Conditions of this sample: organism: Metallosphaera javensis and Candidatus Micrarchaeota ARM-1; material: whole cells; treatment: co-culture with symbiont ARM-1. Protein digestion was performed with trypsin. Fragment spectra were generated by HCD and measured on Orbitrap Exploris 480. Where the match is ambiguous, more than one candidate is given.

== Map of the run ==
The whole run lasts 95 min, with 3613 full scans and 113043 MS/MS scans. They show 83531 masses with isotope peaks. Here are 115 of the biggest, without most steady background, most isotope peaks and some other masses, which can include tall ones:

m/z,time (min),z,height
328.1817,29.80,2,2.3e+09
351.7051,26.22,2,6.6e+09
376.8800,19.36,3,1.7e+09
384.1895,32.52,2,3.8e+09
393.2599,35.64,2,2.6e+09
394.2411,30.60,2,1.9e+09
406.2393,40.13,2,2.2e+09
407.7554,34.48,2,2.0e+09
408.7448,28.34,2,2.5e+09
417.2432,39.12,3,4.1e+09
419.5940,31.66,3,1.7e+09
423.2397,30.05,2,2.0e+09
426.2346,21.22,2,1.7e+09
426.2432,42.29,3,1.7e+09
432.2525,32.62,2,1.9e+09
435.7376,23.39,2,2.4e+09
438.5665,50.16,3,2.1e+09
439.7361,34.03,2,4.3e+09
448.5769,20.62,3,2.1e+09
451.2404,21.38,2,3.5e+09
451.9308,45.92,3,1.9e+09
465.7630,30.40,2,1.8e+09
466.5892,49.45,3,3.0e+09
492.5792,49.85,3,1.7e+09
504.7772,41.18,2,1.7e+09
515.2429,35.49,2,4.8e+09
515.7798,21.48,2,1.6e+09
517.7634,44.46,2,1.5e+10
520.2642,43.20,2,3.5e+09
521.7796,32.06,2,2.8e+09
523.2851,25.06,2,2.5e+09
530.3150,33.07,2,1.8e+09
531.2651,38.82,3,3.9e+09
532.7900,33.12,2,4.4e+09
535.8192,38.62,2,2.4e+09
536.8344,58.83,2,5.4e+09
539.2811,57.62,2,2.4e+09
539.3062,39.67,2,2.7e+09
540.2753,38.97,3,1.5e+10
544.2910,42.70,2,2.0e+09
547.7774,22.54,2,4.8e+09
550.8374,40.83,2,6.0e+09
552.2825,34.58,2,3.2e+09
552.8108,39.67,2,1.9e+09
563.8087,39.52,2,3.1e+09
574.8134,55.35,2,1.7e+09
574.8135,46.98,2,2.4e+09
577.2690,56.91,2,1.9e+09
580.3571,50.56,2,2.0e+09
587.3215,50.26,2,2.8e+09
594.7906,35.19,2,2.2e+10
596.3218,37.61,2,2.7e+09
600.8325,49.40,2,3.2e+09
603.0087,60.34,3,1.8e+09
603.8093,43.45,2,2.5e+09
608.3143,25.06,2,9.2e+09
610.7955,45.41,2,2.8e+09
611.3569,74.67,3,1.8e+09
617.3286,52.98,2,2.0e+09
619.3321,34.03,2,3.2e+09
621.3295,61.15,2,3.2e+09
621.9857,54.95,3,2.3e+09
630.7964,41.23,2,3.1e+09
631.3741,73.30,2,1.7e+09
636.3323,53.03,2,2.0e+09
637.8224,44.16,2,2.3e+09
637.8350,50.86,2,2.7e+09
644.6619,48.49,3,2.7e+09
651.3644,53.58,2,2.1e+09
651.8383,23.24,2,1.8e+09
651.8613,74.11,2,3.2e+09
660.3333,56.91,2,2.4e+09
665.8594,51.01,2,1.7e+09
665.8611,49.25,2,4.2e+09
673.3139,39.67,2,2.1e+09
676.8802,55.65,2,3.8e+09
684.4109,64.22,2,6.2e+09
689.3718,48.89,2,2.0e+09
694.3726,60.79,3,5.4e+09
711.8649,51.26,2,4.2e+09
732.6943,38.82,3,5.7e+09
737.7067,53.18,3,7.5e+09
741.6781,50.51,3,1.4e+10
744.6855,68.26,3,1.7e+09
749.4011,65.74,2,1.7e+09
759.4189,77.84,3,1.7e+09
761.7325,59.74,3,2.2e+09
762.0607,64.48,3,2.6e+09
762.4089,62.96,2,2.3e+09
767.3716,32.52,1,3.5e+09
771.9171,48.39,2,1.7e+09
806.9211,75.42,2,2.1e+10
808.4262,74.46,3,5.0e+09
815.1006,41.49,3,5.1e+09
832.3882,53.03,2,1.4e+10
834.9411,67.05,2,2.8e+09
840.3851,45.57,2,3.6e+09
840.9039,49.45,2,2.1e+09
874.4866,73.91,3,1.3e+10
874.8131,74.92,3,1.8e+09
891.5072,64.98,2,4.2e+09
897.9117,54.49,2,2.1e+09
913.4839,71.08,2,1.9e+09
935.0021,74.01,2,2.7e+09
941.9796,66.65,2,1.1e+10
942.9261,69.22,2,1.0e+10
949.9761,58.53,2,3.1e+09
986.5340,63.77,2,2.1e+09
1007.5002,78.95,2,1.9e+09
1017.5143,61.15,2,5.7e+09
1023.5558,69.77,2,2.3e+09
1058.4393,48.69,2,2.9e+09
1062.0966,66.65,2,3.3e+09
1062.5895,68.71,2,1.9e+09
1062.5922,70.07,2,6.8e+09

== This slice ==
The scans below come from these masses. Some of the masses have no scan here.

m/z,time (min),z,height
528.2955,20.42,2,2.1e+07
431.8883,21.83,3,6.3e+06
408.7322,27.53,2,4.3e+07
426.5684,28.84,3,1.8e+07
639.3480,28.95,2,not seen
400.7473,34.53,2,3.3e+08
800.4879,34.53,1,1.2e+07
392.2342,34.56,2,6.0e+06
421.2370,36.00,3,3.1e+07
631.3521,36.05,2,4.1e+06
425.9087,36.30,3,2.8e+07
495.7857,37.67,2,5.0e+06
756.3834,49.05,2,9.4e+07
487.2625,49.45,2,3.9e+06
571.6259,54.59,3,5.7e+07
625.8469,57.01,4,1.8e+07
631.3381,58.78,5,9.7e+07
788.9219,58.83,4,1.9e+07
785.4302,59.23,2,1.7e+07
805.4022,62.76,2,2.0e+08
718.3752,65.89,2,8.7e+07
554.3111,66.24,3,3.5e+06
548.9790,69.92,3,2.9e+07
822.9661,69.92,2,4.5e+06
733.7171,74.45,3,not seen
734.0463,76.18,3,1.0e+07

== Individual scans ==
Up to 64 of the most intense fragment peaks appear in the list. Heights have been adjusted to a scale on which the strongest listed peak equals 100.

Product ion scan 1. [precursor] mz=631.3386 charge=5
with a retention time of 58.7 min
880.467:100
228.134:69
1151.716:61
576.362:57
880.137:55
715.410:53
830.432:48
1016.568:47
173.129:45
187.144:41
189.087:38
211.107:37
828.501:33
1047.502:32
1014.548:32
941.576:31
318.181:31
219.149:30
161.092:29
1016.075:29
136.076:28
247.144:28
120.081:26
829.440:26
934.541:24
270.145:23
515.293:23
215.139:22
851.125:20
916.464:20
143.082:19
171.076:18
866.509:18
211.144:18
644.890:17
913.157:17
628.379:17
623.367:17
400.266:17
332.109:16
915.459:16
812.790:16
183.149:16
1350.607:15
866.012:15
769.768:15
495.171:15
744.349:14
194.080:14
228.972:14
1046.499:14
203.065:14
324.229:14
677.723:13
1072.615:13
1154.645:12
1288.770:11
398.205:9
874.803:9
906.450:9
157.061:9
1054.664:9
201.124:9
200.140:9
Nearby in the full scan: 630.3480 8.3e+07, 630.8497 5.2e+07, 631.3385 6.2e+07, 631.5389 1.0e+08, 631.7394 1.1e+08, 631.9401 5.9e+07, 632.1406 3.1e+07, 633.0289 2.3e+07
Possible peptides:
  VQSTVSDEYIYHETLVHPLLLSLDK[+27.9949]PK (prob. 0.65)
  VQSTVSDEYIYHETLVHPLLLSLDKPK[+27.9949] (prob. 0.20)
These differ only in where the modification sits.
Interpreted peaks (first sequence): 136.076 immonium Y; 200.140 a(2); 211.107 b(2)-NH3; 228.134 b(2); 324.229 int(PLL); 332.109 int(SDE); 398.205 b(4)-H2O; 400.266 y(3); 515.293 b(5); 576.362 y(10)^2; 623.367 y(16)^3; 628.379 y(5); 644.890 y(11)^2; 677.723 y(17)^3; 715.410 y(6); 769.768 y(19)^3; 812.790 y(20)^3; 828.501 y(7); 851.125 y(21)^3; 866.012 y(15)^2; 866.509 y(15)^2+i; 880.137 b(23)^3; 880.467 b(23)^3+i; 913.157 y(23)^3; 934.541 y(16)^2; 941.576 y(8); 1016.075 y(17)^2; 1016.568 y(17)^2+i; 1054.664 y(9); 1072.615 y(18)^2; 1151.716 y(10); 1288.770 y(11)

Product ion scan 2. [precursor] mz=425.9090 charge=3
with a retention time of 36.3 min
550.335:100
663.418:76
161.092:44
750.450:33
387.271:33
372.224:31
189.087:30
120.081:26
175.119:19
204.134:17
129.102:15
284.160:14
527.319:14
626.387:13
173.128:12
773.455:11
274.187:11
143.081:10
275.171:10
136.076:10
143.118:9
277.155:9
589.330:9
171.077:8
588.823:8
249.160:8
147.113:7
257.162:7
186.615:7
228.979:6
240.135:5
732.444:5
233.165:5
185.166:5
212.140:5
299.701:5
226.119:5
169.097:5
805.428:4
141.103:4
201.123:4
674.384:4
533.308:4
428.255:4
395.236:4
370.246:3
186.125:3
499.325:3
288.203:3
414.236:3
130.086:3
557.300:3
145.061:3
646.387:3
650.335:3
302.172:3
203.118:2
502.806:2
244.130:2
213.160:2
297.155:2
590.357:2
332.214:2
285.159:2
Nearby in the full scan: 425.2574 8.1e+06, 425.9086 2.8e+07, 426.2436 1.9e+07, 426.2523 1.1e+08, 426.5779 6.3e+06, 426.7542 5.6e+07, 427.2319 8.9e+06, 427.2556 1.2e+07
Possible peptides:
  VGDK[+14.0157]IVFMPAGK (prob. 0.70)
  VGD[+14.0157]KIVFMPAGK (prob. 0.15)
These differ only in where the modification sits.
Interpreted peaks (first sequence): 120.081 immonium F; 129.102 a(2); 130.086 y(1)-NH3; 147.113 y(1); 186.125 y(2)-H2O; 186.615 y(4)^2; 204.134 y(2); 226.119 int(PAG); 244.130 a(3); 257.162 y(3)-H2O; 275.171 y(3); 372.224 y(4); 414.236 b(4); 499.325 a(5); 502.806 y(9)^2; 527.319 b(5); 588.823 y(11)^2; 589.330 y(11)^2+i; 626.387 b(6); 650.335 y(6); 773.455 b(7)

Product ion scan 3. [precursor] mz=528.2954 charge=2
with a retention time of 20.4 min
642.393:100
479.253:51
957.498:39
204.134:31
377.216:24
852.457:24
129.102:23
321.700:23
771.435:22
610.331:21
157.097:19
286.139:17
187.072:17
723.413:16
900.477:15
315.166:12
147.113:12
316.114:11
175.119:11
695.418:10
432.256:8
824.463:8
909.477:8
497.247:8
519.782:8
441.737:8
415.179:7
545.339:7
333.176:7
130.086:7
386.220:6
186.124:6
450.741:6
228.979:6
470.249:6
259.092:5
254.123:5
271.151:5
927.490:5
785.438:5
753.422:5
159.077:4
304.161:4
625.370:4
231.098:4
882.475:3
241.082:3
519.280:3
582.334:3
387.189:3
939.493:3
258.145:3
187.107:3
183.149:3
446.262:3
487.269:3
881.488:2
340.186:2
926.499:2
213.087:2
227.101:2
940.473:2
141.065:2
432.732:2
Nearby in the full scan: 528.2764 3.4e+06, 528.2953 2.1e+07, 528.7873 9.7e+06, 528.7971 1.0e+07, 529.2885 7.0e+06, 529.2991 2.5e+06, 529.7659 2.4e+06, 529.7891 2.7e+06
Possible peptides:
  NRPELLEGK (prob. 0.99)
Interpreted peaks: 129.102 y(1)-H2O; 130.086 y(1)-NH3; 147.113 y(1); 186.124 y(2)-H2O; 187.107 y(2)-NH3; 204.134 y(2); 254.123 b(2)-NH3; 271.151 b(2); 315.166 y(3)-H2O; 333.176 y(3); 340.186 int(PEL); 446.262 y(4); 497.247 b(4); 519.782 prec-NH3^2; 582.334 a(5); 610.331 b(5); 695.418 a(6); 723.413 b(6); 785.438 y(7); 824.463 a(7); 852.457 b(7); 881.488 a(8); 909.477 b(8)

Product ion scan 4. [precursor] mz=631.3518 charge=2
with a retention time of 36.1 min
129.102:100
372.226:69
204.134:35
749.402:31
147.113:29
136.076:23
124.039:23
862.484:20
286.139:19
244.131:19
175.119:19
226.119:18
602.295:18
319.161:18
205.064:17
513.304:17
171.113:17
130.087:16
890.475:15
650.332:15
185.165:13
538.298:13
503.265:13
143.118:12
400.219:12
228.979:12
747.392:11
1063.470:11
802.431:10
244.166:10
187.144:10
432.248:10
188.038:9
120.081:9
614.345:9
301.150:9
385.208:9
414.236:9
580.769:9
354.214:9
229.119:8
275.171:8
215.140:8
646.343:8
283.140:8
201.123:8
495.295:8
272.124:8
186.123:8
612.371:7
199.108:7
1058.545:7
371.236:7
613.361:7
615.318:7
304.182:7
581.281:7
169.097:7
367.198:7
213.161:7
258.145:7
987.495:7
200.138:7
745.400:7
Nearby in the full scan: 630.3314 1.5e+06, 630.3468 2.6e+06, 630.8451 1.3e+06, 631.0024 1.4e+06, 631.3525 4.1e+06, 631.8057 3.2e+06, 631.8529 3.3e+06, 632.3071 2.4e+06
Possible peptides:
  VGDKIVFMPAGK (prob. 0.99)
Interpreted peaks: 120.081 immonium F; 129.102 a(2); 130.087 y(1)-NH3; 147.113 y(1); 169.097 int(PA); 185.165 int(IV-CO); 186.123 y(2)-H2O; 204.134 y(2); 213.161 int(IV); 226.119 int(PAG); 244.131 a(3); 258.145 y(3)-NH3; 272.124 b(3); 275.171 y(3); 301.150 int(GDK); 354.214 y(4)-H2O; 372.226 y(4); 400.219 b(4); 414.236 int(GDKI); 495.295 b(5)-H2O; 503.265 y(5); 513.304 b(5); 612.371 b(6); 650.332 y(6); 749.402 y(7); 862.484 y(8); 890.475 b(8)

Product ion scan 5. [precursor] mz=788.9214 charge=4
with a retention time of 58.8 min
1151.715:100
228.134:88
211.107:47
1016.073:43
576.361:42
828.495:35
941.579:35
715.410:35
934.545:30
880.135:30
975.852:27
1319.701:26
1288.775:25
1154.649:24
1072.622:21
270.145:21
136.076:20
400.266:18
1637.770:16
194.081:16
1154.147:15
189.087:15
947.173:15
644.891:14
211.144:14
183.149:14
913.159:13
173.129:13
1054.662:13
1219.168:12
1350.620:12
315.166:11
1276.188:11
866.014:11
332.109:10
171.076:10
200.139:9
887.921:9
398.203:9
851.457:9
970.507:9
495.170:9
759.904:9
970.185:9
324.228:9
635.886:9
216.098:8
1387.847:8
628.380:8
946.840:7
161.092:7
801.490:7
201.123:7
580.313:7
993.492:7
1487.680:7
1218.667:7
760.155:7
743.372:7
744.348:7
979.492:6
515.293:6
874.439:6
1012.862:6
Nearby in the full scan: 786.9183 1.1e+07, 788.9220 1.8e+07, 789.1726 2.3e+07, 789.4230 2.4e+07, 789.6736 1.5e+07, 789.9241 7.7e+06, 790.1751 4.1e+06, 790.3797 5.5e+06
Possible peptides:
  VQSTVSDEYIYHETLVHPLLLSLDK[+27.9949]PK (prob. 0.75)
  VQSTVSDEYIYHETLVHPLLLSLDKPK[+27.9949] (prob. 0.10)
These differ only in where the modification sits.
Interpreted peaks (first sequence): 136.076 immonium Y; 161.092 int(ST-CO); 171.076 int(ST-H2O); 173.129 int(TV-CO); 183.149 int(PL-CO); 189.087 int(ST); 200.139 a(2); 201.123 int(TV); 211.107 b(2)-NH3; 211.144 int(PL); 216.098 int(QS); 228.134 b(2); 315.166 b(3); 324.228 int(PLL); 398.203 b(4)-H2O; 400.266 y(3); 515.293 b(5); 576.361 y(10)^2; 628.380 y(5); 635.886 y(11)-H2O^2; 644.891 y(11)^2; 715.410 y(6); 801.490 y(14)^2; 828.495 y(7); 866.014 y(15)^2; 880.135 b(23)^3; 913.159 y(23)^3; 934.545 y(16)^2; 941.579 y(8); 946.840 y(24)^3; 947.173 y(24)^3+i; 970.507 b(25)^3; 975.852 y(25)^3; 1016.073 y(17)^2; 1054.662 y(9); 1072.622 y(18)^2; 1151.715 y(10); 1154.147 y(19)^2; 1154.649 y(19)^2+i; 1218.667 y(20)^2; 1219.168 y(20)^2+i; 1276.188 y(21)^2; 1288.775 y(11); 1319.701 b(23)^2; 1387.847 y(12)

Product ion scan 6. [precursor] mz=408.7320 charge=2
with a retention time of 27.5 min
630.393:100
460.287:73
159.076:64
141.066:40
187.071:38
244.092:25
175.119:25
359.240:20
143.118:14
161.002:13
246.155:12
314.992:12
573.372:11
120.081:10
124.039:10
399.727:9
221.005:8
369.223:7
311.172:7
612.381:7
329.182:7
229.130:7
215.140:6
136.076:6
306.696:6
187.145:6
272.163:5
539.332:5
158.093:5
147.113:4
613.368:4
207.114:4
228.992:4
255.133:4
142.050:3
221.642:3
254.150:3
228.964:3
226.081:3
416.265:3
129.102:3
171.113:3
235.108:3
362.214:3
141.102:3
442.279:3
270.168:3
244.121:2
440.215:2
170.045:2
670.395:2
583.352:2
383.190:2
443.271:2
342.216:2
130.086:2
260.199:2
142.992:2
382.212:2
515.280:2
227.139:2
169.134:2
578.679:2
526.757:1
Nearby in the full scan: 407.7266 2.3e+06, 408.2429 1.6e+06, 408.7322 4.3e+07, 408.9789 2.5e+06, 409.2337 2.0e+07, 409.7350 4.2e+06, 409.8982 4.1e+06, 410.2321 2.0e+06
Possible peptides:
  GEGLTLAR (prob. 0.95)
Interpreted peaks: 143.118 int(GL-CO); 158.093 y(1)-NH3; 159.076 a(2); 171.113 int(GL); 175.119 y(1); 187.071 b(2); 187.145 int(LT-CO); 215.140 int(LT); 221.642 y(4)-H2O^2; 226.081 b(3)-H2O; 229.130 y(2)-NH3; 244.092 b(3); 246.155 y(2); 254.150 int(GLT-H2O); 272.163 int(GLT); 306.696 y(6)-H2O^2; 342.216 y(3)-NH3; 359.240 y(3); 399.727 prec-H2O^2; 440.215 b(5)-H2O; 442.279 y(4)-H2O; 460.287 y(4); 573.372 y(5); 612.381 y(6)-H2O; 613.368 y(6)-NH3; 630.393 y(6)

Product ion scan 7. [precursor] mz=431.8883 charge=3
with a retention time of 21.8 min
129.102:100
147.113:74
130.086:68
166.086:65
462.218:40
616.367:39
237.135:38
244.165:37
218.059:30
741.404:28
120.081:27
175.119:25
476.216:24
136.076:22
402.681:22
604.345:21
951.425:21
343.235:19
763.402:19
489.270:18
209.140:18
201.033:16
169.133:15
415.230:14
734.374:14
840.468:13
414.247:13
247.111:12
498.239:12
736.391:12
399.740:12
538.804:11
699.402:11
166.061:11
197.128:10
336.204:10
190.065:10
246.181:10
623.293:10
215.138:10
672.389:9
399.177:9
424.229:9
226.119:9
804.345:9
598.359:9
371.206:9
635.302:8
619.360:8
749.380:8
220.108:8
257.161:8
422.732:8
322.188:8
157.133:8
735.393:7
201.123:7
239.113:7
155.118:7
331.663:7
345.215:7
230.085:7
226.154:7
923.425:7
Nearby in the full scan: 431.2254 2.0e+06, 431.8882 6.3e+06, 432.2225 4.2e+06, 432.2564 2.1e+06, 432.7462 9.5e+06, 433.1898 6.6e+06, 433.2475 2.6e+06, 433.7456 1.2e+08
Possible peptides:
  GC[+57.0215]VHVHGGFPVK (prob. 0.99)
Interpreted peaks: 120.081 immonium F; 129.102 y(1)-H2O; 130.086 y(1)-NH3; 147.113 y(1); 190.065 a(2); 218.059 b(2); 246.181 y(2); 336.204 int(VHV); 343.235 y(3); 371.206 y(7)^2; 399.177 int(HGGF); 402.681 b(8)^2; 476.216 b(9)^2; 489.270 y(9)^2; 538.804 y(10)^2; 604.345 y(6); 741.404 y(7); 840.468 y(8); 923.425 a(9); 951.425 b(9)

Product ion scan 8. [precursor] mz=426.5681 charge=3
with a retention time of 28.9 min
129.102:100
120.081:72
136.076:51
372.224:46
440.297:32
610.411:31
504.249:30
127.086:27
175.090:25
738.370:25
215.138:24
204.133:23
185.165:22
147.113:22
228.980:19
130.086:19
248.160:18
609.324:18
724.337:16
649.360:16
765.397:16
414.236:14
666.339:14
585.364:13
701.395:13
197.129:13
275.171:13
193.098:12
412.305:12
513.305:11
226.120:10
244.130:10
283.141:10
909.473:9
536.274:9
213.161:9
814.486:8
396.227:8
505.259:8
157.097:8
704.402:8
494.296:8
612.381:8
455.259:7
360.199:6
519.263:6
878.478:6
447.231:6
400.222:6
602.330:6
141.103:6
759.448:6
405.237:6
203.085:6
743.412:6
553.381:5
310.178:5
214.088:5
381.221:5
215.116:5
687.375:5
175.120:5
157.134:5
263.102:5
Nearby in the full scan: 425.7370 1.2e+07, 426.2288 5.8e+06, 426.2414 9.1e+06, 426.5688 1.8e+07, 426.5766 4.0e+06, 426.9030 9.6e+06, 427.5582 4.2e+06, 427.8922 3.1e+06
Against scan 4, the neutral mass is about 15.99 Da heavier. Shared peaks include that scan's b(4), b(5), b(6), y(1), y(2), y(3) and y(4). Moved by the same mass: scan 4's y(5) to 519.263, y(6) to 666.339, y(7) to 765.397, y(8) to 878.478.
Possible peptides:
  VGDKIVFM[+15.9949]PAGK (prob. 0.99)
Interpreted peaks: 120.081 immonium F; 129.102 a(2); 130.086 y(1)-NH3; 147.113 y(1); 157.097 b(2); 204.133 y(2); 226.120 int(PAG); 244.130 a(3); 275.171 y(3); 372.224 y(4); 400.222 b(4); 405.237 prec-CH4SO^3; 414.236 int(GDKI); 455.259 y(5)-CH4SO; 513.305 b(5); 519.263 y(5); 602.330 y(6)-CH4SO; 612.381 b(6); 666.339 y(6); 701.395 y(7)-CH4SO; 759.448 b(7); 765.397 y(7); 814.486 y(8)-CH4SO; 878.478 y(8)

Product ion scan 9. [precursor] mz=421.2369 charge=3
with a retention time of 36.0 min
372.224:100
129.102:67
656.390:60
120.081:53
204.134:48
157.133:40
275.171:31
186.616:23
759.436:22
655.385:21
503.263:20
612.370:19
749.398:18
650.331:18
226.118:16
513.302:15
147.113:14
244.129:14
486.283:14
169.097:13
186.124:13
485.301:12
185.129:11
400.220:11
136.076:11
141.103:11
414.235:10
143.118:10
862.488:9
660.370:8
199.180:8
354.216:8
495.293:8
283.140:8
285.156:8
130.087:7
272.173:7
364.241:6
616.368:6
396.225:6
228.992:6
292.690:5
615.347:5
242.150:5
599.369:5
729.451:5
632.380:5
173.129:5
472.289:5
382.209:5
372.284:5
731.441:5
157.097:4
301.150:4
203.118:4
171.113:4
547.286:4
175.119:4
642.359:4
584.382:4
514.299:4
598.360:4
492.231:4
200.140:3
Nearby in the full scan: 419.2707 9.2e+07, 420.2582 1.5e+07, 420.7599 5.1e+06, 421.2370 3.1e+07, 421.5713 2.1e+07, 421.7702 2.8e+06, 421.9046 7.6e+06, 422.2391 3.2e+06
Same neutral mass as scan 4, in a different charge state and at about the same time. Shared peaks include scan 4's y(1), y(2), y(3), y(4), y(5), y(6), y(7) and y(8).
Possible peptides:
  VGDKIVFMPAGK (prob. 0.99)
Interpreted peaks: 120.081 immonium F; 129.102 a(2); 130.087 y(1)-NH3; 141.103 int(PA-CO); 147.113 y(1); 157.097 b(2); 169.097 int(PA); 186.124 y(2)-H2O; 186.616 y(4)^2; 204.134 y(2); 226.118 int(PAG); 244.129 a(3); 275.171 y(3); 301.150 int(GDK); 354.216 y(4)-H2O; 372.224 y(4); 382.209 b(4)-H2O; 400.220 b(4); 414.235 int(GDKI); 495.293 b(5)-H2O; 503.263 y(5); 513.302 b(5); 612.370 b(6); 650.331 y(6); 731.441 a(7); 749.398 y(7); 759.436 b(7); 862.488 y(8)

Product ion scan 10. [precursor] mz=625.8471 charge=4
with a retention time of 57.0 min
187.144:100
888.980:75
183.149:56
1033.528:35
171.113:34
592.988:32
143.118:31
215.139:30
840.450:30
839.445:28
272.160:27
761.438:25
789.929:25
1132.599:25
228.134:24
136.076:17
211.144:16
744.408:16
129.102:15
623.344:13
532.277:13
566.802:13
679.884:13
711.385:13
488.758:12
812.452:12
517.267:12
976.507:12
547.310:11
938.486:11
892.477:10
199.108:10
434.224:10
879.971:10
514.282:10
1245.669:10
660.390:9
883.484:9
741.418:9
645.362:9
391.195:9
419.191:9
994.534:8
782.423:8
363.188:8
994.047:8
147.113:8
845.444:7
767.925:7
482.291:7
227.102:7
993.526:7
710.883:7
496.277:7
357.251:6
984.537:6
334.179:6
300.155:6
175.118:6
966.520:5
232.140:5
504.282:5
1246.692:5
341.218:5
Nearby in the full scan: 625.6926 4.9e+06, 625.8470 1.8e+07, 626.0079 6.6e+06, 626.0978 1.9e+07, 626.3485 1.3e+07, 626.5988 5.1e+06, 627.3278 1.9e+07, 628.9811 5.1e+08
Possible peptides:
  TIGLEPIPTGYLIVGHGGTAAHIGR (prob. 0.99)
Interpreted peaks: 136.076 immonium Y; 143.118 int(IG-CO); 171.113 int(IG); 175.118 y(1); 183.149 int(PI-CO); 187.144 a(2); 199.108 int(PT); 211.144 int(PI); 215.139 b(2); 227.102 int(EP); 232.140 y(2); 272.160 b(3); 300.155 int(GLE); 419.191 int(PTGY); 488.758 y(10)^2; 496.277 b(5)-H2O; 514.282 b(5); 517.267 y(11)^2; 532.277 int(PTGYL); 566.802 y(12)^2; 592.988 y(18)^3; 623.344 y(13)^2; 645.362 int(PTGYLI); 679.884 y(14)^2; 782.423 y(8); 789.929 y(16)^2; 839.445 y(9); 840.450 y(17)^2; 879.971 y(18)-H2O^2; 888.980 y(18)^2; 976.507 y(10); 994.047 y(20)^2; 1033.528 y(11); 1132.599 y(12); 1245.669 y(13)

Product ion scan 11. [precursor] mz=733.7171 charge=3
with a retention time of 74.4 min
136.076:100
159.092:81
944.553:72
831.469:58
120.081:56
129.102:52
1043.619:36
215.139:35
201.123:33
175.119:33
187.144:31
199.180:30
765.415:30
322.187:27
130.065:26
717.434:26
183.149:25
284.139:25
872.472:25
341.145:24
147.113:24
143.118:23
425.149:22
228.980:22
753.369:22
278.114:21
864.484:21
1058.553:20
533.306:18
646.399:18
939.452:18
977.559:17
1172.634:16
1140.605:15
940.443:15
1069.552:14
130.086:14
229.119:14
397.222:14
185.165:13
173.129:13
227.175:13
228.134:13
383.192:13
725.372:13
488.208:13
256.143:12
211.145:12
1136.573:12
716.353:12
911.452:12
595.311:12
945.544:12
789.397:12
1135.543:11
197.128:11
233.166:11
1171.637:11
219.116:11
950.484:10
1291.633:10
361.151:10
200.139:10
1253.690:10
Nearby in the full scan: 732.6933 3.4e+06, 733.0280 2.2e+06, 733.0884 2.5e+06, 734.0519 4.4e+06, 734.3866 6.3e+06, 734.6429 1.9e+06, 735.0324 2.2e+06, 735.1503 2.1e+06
Possible peptides:
  AYHNGPIWPWLVGIYVDAK (prob. 0.90)
Interpreted peaks: 129.102 y(1)-H2O; 130.086 y(1)-NH3; 136.076 immonium Y; 147.113 y(1); 159.092 immonium W; 200.139 y(2)-H2O; 201.123 y(2)-NH3; 397.222 int(PIW); 595.311 y(5); 725.372 a(7); 753.369 b(7); 765.415 y(7); 864.484 y(8); 911.452 a(8); 939.452 b(8); 977.559 y(9)

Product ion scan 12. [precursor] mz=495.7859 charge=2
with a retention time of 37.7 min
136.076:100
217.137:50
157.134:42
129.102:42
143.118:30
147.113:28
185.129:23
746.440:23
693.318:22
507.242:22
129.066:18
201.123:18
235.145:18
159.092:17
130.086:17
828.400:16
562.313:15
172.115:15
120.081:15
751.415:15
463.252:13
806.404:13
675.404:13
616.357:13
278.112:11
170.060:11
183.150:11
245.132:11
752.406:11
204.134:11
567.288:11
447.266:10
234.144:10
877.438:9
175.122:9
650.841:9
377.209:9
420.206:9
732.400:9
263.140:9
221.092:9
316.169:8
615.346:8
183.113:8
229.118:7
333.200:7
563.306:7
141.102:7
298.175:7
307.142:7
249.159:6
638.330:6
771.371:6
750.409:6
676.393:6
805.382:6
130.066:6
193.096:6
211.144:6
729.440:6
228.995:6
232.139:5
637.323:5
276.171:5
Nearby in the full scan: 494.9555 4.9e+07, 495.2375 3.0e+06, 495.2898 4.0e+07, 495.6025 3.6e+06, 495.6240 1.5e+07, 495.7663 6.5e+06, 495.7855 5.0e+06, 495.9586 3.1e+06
Possible peptides:
  MLALVTGASK (prob. 0.99)
Interpreted peaks: 129.102 y(1)-H2O; 130.086 y(1)-NH3; 147.113 y(1); 217.137 a(2); 234.144 y(2); 245.132 b(2); 316.169 b(3); 463.252 y(5); 562.313 y(6); 675.404 y(7); 746.440 y(8)

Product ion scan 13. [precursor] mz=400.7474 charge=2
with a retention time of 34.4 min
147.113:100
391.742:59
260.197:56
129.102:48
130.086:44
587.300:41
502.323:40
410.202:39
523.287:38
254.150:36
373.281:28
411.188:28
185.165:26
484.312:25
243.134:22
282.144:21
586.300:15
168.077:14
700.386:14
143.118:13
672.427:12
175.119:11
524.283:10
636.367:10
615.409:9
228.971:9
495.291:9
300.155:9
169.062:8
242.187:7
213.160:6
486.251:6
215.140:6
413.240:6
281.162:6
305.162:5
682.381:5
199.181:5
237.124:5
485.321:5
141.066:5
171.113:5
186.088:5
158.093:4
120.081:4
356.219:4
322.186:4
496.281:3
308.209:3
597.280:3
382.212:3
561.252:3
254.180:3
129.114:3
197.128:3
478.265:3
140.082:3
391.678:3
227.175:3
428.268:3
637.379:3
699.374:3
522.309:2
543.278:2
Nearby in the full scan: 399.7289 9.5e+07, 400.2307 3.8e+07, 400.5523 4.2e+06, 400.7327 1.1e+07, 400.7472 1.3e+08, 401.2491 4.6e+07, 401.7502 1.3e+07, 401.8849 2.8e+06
Possible peptides:
  QGIEILK (prob. 0.99)
Interpreted peaks: 129.102 y(1)-H2O; 130.086 y(1)-NH3; 143.118 int(GI-CO); 147.113 y(1); 158.093 a(2); 168.077 b(2)-H2O; 169.062 b(2)-NH3; 171.113 int(GI); 186.088 b(2); 199.181 int(IL-CO); 215.140 int(IE-CO); 227.175 int(IL); 242.187 y(2)-H2O; 243.134 int(IE); 260.197 y(2); 281.162 b(3)-H2O; 282.144 b(3)-NH3; 300.155 int(GIE); 308.209 y(5)^2; 356.219 int(IEI); 373.281 y(3); 391.742 prec-H2O^2; 410.202 b(4)-H2O; 411.188 b(4)-NH3; 413.240 int(GIEI); 484.312 y(4)-H2O; 502.323 y(4); 523.287 b(5)-H2O; 615.409 y(5); 636.367 b(6)-H2O; 672.427 y(6)

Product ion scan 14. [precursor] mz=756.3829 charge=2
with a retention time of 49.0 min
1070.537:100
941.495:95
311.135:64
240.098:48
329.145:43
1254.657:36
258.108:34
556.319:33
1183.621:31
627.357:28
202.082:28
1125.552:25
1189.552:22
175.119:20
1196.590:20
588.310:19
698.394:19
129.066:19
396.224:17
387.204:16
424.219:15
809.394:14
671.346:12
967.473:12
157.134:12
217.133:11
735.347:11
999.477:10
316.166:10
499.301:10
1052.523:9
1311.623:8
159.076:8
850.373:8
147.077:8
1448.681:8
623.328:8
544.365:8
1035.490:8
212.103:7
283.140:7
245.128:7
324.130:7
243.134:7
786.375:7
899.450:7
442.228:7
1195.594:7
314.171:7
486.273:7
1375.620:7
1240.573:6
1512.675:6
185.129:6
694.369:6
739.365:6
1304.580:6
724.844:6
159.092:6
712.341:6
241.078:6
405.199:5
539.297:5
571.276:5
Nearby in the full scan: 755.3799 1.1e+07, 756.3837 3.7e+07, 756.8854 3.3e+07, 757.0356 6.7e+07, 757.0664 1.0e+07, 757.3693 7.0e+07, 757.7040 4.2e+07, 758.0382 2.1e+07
Possible peptides:
  EQAIEWGAAGPNLR (prob. 0.99)
Interpreted peaks: 129.066 int(GA); 157.134 int(AI-CO); 159.092 immonium W; 175.119 y(1); 185.129 int(AI); 212.103 int(PN); 240.098 b(2)-H2O; 243.134 int(IE); 258.108 b(2); 311.135 b(3)-H2O; 314.171 int(AIE); 329.145 b(3); 424.219 b(4)-H2O; 442.228 b(4); 499.301 y(4); 539.297 y(5)-NH3; 556.319 y(5); 571.276 b(5); 627.357 y(6); 698.394 y(7); 941.495 y(9); 1052.523 y(10)-H2O; 1070.537 y(10); 1183.621 y(11); 1254.657 y(12)

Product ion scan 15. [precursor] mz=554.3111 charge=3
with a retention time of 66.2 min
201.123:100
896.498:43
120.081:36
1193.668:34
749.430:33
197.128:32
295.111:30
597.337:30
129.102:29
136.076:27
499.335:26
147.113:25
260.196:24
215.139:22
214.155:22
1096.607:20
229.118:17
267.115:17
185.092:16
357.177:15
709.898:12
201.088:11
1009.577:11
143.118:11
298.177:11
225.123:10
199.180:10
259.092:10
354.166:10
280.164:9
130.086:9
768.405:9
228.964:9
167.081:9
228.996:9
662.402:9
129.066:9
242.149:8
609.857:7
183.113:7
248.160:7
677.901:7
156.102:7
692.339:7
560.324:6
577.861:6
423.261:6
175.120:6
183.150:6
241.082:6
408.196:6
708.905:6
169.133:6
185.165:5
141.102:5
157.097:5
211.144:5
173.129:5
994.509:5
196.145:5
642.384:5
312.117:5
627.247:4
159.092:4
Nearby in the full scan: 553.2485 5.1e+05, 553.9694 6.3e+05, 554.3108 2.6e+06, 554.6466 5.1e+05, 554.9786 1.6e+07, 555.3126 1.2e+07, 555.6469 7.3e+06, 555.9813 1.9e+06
Possible peptides: no confident match

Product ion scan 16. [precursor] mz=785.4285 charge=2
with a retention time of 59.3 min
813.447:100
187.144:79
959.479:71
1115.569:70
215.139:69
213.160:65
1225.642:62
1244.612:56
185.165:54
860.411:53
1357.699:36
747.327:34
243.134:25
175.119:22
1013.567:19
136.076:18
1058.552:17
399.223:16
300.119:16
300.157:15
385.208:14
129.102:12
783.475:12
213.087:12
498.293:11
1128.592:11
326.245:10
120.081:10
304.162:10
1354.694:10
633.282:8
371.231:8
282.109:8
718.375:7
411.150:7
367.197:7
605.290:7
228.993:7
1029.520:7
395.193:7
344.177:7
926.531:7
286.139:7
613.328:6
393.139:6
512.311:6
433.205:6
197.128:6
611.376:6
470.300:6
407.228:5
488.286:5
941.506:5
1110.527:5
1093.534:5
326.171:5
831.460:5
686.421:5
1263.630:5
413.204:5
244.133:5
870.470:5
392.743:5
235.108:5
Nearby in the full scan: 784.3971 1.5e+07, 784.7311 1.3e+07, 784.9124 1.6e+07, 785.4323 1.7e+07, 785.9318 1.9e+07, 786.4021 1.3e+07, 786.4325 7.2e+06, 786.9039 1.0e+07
Possible peptides:
  LVIEGVVLNAEEER (prob. 0.99)
Interpreted peaks: 175.119 y(1); 185.165 a(2); 213.160 b(2); 243.134 int(IE); 286.139 int(EGV); 300.157 int(IEG); 304.162 y(2); 326.245 b(3); 385.208 int(EGVV); 399.223 int(VIEG); 433.205 y(3); 512.311 b(5); 611.376 b(6); 633.282 y(5); 747.327 y(6); 860.411 y(7); 959.479 y(8); 1058.552 y(9); 1115.569 y(10); 1244.612 y(11); 1357.699 y(12)
Likely co-fragmented peptide: TLEPDSLPVELAER (2+), giving 215.139 b(2); 488.286 y(4); 813.447 y(7); 926.531 y(8); 1013.567 y(9); 1128.592 y(10); 1225.642 y(11); 1354.694 y(12)

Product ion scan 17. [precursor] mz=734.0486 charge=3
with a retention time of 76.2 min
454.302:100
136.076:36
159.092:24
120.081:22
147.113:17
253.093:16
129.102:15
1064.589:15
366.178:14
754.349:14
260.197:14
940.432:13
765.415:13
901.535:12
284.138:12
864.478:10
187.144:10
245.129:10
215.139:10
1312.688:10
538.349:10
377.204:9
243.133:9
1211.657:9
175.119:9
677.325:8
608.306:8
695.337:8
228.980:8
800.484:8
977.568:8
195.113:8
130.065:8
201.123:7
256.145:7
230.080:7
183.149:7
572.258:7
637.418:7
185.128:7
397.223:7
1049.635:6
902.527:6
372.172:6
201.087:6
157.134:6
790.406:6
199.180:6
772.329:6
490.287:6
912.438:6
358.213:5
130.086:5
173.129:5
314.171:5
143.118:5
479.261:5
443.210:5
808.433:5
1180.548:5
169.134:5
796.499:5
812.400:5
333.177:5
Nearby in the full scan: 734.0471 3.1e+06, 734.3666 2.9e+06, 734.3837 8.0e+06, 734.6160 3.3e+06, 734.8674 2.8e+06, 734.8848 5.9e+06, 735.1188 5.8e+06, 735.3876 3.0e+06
Compared with scan 11, the neutral mass is about 0.99 Da heavier. Shared peaks include that scan's y(1), y(7), y(8) and y(9). Moved by the same mass: scan 11's b(7) to 754.349, b(8) to 940.432.
Possible peptides:
  AYHN[+0.9840]GPIWPWLVGIYVDAK (prob. 0.85)
  none of these (prob. 0.15)
Interpreted peaks: 129.102 y(1)-H2O; 130.086 y(1)-NH3; 136.076 immonium Y; 147.113 y(1); 159.092 immonium W; 201.123 y(2)-NH3; 333.177 y(3); 397.223 int(PIW); 754.349 b(7); 765.415 y(7); 864.478 y(8); 912.438 a(8); 940.432 b(8); 977.568 y(9)

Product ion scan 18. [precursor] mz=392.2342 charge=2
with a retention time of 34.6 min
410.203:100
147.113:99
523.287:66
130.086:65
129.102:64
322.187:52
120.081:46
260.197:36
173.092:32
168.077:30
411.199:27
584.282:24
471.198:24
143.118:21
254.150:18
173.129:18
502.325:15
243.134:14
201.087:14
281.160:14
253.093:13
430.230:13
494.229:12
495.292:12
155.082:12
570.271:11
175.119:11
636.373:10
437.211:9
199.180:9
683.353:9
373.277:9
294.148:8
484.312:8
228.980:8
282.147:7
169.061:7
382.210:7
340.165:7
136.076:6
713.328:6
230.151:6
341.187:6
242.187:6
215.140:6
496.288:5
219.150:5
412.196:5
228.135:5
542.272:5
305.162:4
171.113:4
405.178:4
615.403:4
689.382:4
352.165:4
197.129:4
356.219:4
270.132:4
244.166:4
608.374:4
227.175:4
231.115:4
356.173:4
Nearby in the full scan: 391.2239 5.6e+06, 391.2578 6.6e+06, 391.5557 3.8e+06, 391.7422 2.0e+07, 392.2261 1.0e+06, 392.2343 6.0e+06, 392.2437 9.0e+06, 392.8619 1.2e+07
Compared with scan 13, the neutral mass is about 17.03 Da lighter. The peaks in common include that scan's y(1), y(2), y(3), y(4) and y(5). Moved by the same mass: that scan's b(2) to 169.061.
Possible peptides:
  [-17.0265]-QGIEILK (prob. 0.98)
Interpreted peaks: 129.102 y(1)-H2O; 130.086 y(1)-NH3; 147.113 y(1); 169.061 b(2); 242.187 y(2)-H2O; 254.150 a(3); 260.197 y(2); 282.147 b(3); 356.219 int(IEI); 373.277 y(3); 484.312 y(4)-H2O; 502.325 y(4); 615.403 y(5)

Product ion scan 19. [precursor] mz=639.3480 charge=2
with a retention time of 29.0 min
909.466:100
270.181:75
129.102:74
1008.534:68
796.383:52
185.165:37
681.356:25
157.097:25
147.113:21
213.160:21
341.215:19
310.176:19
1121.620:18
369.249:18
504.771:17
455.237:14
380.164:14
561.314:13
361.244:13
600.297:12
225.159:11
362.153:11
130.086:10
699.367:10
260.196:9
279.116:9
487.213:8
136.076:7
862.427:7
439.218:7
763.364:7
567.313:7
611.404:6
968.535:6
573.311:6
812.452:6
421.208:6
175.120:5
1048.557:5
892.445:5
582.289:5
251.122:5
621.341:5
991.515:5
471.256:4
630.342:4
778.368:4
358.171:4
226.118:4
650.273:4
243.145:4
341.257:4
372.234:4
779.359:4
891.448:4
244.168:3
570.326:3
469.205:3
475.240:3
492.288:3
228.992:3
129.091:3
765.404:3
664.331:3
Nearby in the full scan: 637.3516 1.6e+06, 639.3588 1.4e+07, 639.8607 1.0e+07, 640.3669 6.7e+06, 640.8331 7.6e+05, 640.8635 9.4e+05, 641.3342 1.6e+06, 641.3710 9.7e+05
The same neutral mass as scan 8, at another charge and at about the same time. Recurring here: scan 8's b(2), y(1) and y(7).
Possible peptides:
  VGDKIVFM[+15.9949]PAGK (prob. 0.80)
  none of these (prob. 0.20)
Interpreted peaks: 129.102 a(2); 130.086 y(1)-NH3; 147.113 y(1); 157.097 b(2); 372.234 y(4); 561.314 y(10)^2; 630.342 prec-H2O^2; 765.404 y(7); 1121.620 y(10)

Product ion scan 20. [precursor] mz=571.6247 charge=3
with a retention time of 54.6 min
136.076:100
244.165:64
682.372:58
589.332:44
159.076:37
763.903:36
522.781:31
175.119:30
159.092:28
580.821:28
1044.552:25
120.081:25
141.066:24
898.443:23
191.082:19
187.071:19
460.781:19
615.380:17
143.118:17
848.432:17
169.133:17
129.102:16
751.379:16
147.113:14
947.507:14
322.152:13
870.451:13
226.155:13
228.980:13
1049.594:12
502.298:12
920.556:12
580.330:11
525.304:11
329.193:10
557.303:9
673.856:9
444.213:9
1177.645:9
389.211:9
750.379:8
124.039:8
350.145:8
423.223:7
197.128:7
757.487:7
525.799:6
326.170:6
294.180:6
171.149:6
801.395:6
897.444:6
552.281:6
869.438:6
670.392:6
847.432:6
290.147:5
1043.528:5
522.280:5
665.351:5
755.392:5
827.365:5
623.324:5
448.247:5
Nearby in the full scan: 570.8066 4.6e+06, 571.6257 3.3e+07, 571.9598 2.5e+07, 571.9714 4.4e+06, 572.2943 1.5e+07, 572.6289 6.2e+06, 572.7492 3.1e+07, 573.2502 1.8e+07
Possible peptides: not identified

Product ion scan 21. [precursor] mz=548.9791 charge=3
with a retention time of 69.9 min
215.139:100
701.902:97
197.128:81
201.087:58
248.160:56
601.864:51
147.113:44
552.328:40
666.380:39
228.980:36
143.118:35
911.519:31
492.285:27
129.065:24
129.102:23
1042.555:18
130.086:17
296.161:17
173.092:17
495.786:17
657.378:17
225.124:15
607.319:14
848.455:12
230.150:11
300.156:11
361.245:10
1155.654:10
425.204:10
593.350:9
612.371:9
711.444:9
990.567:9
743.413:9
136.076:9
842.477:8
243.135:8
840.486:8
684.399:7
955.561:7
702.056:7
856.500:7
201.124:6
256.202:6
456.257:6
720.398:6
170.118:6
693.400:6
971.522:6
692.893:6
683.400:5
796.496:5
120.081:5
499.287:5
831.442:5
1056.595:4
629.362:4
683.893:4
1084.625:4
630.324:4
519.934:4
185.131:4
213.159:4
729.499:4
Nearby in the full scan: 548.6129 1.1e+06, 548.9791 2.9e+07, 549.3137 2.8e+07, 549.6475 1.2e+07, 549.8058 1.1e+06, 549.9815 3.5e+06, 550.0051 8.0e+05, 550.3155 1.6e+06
Possible peptides:
  EIAEVLK[+14.0157]QLDMLTK (prob. 0.90)
Interpreted peaks: 129.102 y(1)-H2O; 130.086 y(1)-NH3; 147.113 y(1); 173.092 int(AE-CO); 201.087 int(AE); 213.159 int(VL); 215.139 a(2); 225.124 b(2)-H2O; 230.150 y(2)-H2O; 243.135 b(2); 248.160 y(2); 256.202 int(LK[+14.0157]); 296.161 b(3)-H2O; 300.156 int(AEV); 361.245 y(3); 425.204 b(4)-H2O; 492.285 y(4); 495.786 y(8)^2; 499.287 int(K[+14.0157]QLD); 552.328 y(9)^2; 593.350 y(10)-NH3^2; 601.864 y(10)^2; 657.378 y(11)-H2O^2; 666.380 y(11)^2; 692.893 y(12)-H2O^2; 693.400 y(12)-H2O^2+i; 701.902 y(12)^2; 720.398 y(6); 848.455 y(7); 990.567 y(8)

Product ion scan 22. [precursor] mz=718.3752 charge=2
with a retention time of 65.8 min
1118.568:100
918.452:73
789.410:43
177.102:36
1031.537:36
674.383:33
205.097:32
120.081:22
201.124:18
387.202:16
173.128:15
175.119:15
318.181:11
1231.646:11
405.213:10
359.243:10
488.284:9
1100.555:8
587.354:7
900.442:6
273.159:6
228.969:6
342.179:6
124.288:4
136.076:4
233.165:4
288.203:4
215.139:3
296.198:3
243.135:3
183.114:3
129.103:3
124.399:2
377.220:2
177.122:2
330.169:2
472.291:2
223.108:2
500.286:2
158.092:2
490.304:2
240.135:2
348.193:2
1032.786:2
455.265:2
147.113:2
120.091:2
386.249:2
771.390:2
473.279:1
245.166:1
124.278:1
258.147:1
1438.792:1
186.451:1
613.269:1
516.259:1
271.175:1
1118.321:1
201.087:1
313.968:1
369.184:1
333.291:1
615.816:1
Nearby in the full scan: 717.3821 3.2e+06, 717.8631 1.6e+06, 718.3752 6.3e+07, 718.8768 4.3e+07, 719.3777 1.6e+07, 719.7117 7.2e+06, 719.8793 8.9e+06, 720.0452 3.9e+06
Possible peptides:
  GFISLEDSVEALR (prob. 0.99)
Interpreted peaks: 120.081 immonium F; 158.092 y(1)-NH3; 173.128 int(IS-CO); 175.119 y(1); 177.102 a(2); 183.114 int(IS-H2O); 201.087 int(EA); 201.124 int(IS); 205.097 b(2); 215.139 int(LE-CO); 243.135 int(LE); 271.175 y(2)-NH3; 288.203 y(2); 318.181 b(3); 330.169 int(SLE); 348.193 int(FIS); 359.243 y(3); 377.220 a(4); 387.202 b(4)-H2O; 405.213 b(4); 488.284 y(4); 500.286 b(5)-H2O; 587.354 y(5); 674.383 y(6); 789.410 y(7); 900.442 y(8)-H2O; 918.452 y(8); 1031.537 y(9); 1100.555 y(10)-H2O; 1118.568 y(10); 1231.646 y(11)

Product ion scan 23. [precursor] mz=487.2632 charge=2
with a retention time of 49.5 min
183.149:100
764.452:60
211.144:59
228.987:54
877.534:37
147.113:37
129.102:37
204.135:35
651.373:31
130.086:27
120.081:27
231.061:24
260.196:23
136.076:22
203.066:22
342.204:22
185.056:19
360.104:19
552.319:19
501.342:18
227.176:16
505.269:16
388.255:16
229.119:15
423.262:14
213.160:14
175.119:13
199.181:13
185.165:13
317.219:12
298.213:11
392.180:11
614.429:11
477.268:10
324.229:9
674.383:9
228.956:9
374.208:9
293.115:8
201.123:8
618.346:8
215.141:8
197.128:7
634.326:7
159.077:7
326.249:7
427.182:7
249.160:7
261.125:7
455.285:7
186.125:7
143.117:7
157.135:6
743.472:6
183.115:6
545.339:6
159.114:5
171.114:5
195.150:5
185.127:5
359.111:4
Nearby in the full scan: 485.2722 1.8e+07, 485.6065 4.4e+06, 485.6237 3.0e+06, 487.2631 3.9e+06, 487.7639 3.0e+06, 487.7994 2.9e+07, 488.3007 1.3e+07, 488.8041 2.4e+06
Possible peptides:
  DDELLAIGK (prob. 0.99)
Interpreted peaks: 129.102 y(1)-H2O; 130.086 y(1)-NH3; 147.113 y(1); 186.125 y(2)-H2O; 203.066 a(2); 204.135 y(2); 231.061 b(2); 298.213 int(LLA); 317.219 y(3); 360.104 b(3); 388.255 y(4); 501.342 y(5); 614.429 y(6); 743.472 y(7)

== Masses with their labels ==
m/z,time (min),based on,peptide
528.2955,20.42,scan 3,NRPELLEGK
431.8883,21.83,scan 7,GC[+57.0215]VHVHGGFPVK
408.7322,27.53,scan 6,GEGLTLAR
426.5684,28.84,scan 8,VGDKIVFM[+15.9949]PAGK
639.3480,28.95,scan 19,VGDKIVFM[+15.9949]PAGK (uncertain)
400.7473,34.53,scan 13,QGIEILK
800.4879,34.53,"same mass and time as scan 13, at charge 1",QGIEILK
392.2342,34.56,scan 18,[-17.0265]-QGIEILK
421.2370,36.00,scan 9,VGDKIVFMPAGK
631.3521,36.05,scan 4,VGDKIVFMPAGK
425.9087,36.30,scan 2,VGDK[+14.0157]IVFMPAGK (site uncertain)
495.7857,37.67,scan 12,MLALVTGASK
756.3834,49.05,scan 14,EQAIEWGAAGPNLR
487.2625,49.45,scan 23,DDELLAIGK
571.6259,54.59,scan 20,unknown
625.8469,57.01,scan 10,TIGLEPIPTGYLIVGHGGTAAHIGR
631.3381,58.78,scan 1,VQSTVSDEYIYHETLVHPLLLSLDK[+27.9949]PK (site uncertain)
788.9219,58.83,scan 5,VQSTVSDEYIYHETLVHPLLLSLDK[+27.9949]PK (site uncertain)
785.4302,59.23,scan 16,LVIEGVVLNAEEER
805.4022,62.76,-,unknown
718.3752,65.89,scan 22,GFISLEDSVEALR
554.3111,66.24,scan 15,unknown
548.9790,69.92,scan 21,EIAEVLK[+14.0157]QLDMLTK
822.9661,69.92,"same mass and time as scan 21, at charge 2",EIAEVLK[+14.0157]QLDMLTK
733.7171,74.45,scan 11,AYHNGPIWPWLVGIYVDAK
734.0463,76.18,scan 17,AYHN[+0.9840]GPIWPWLVGIYVDAK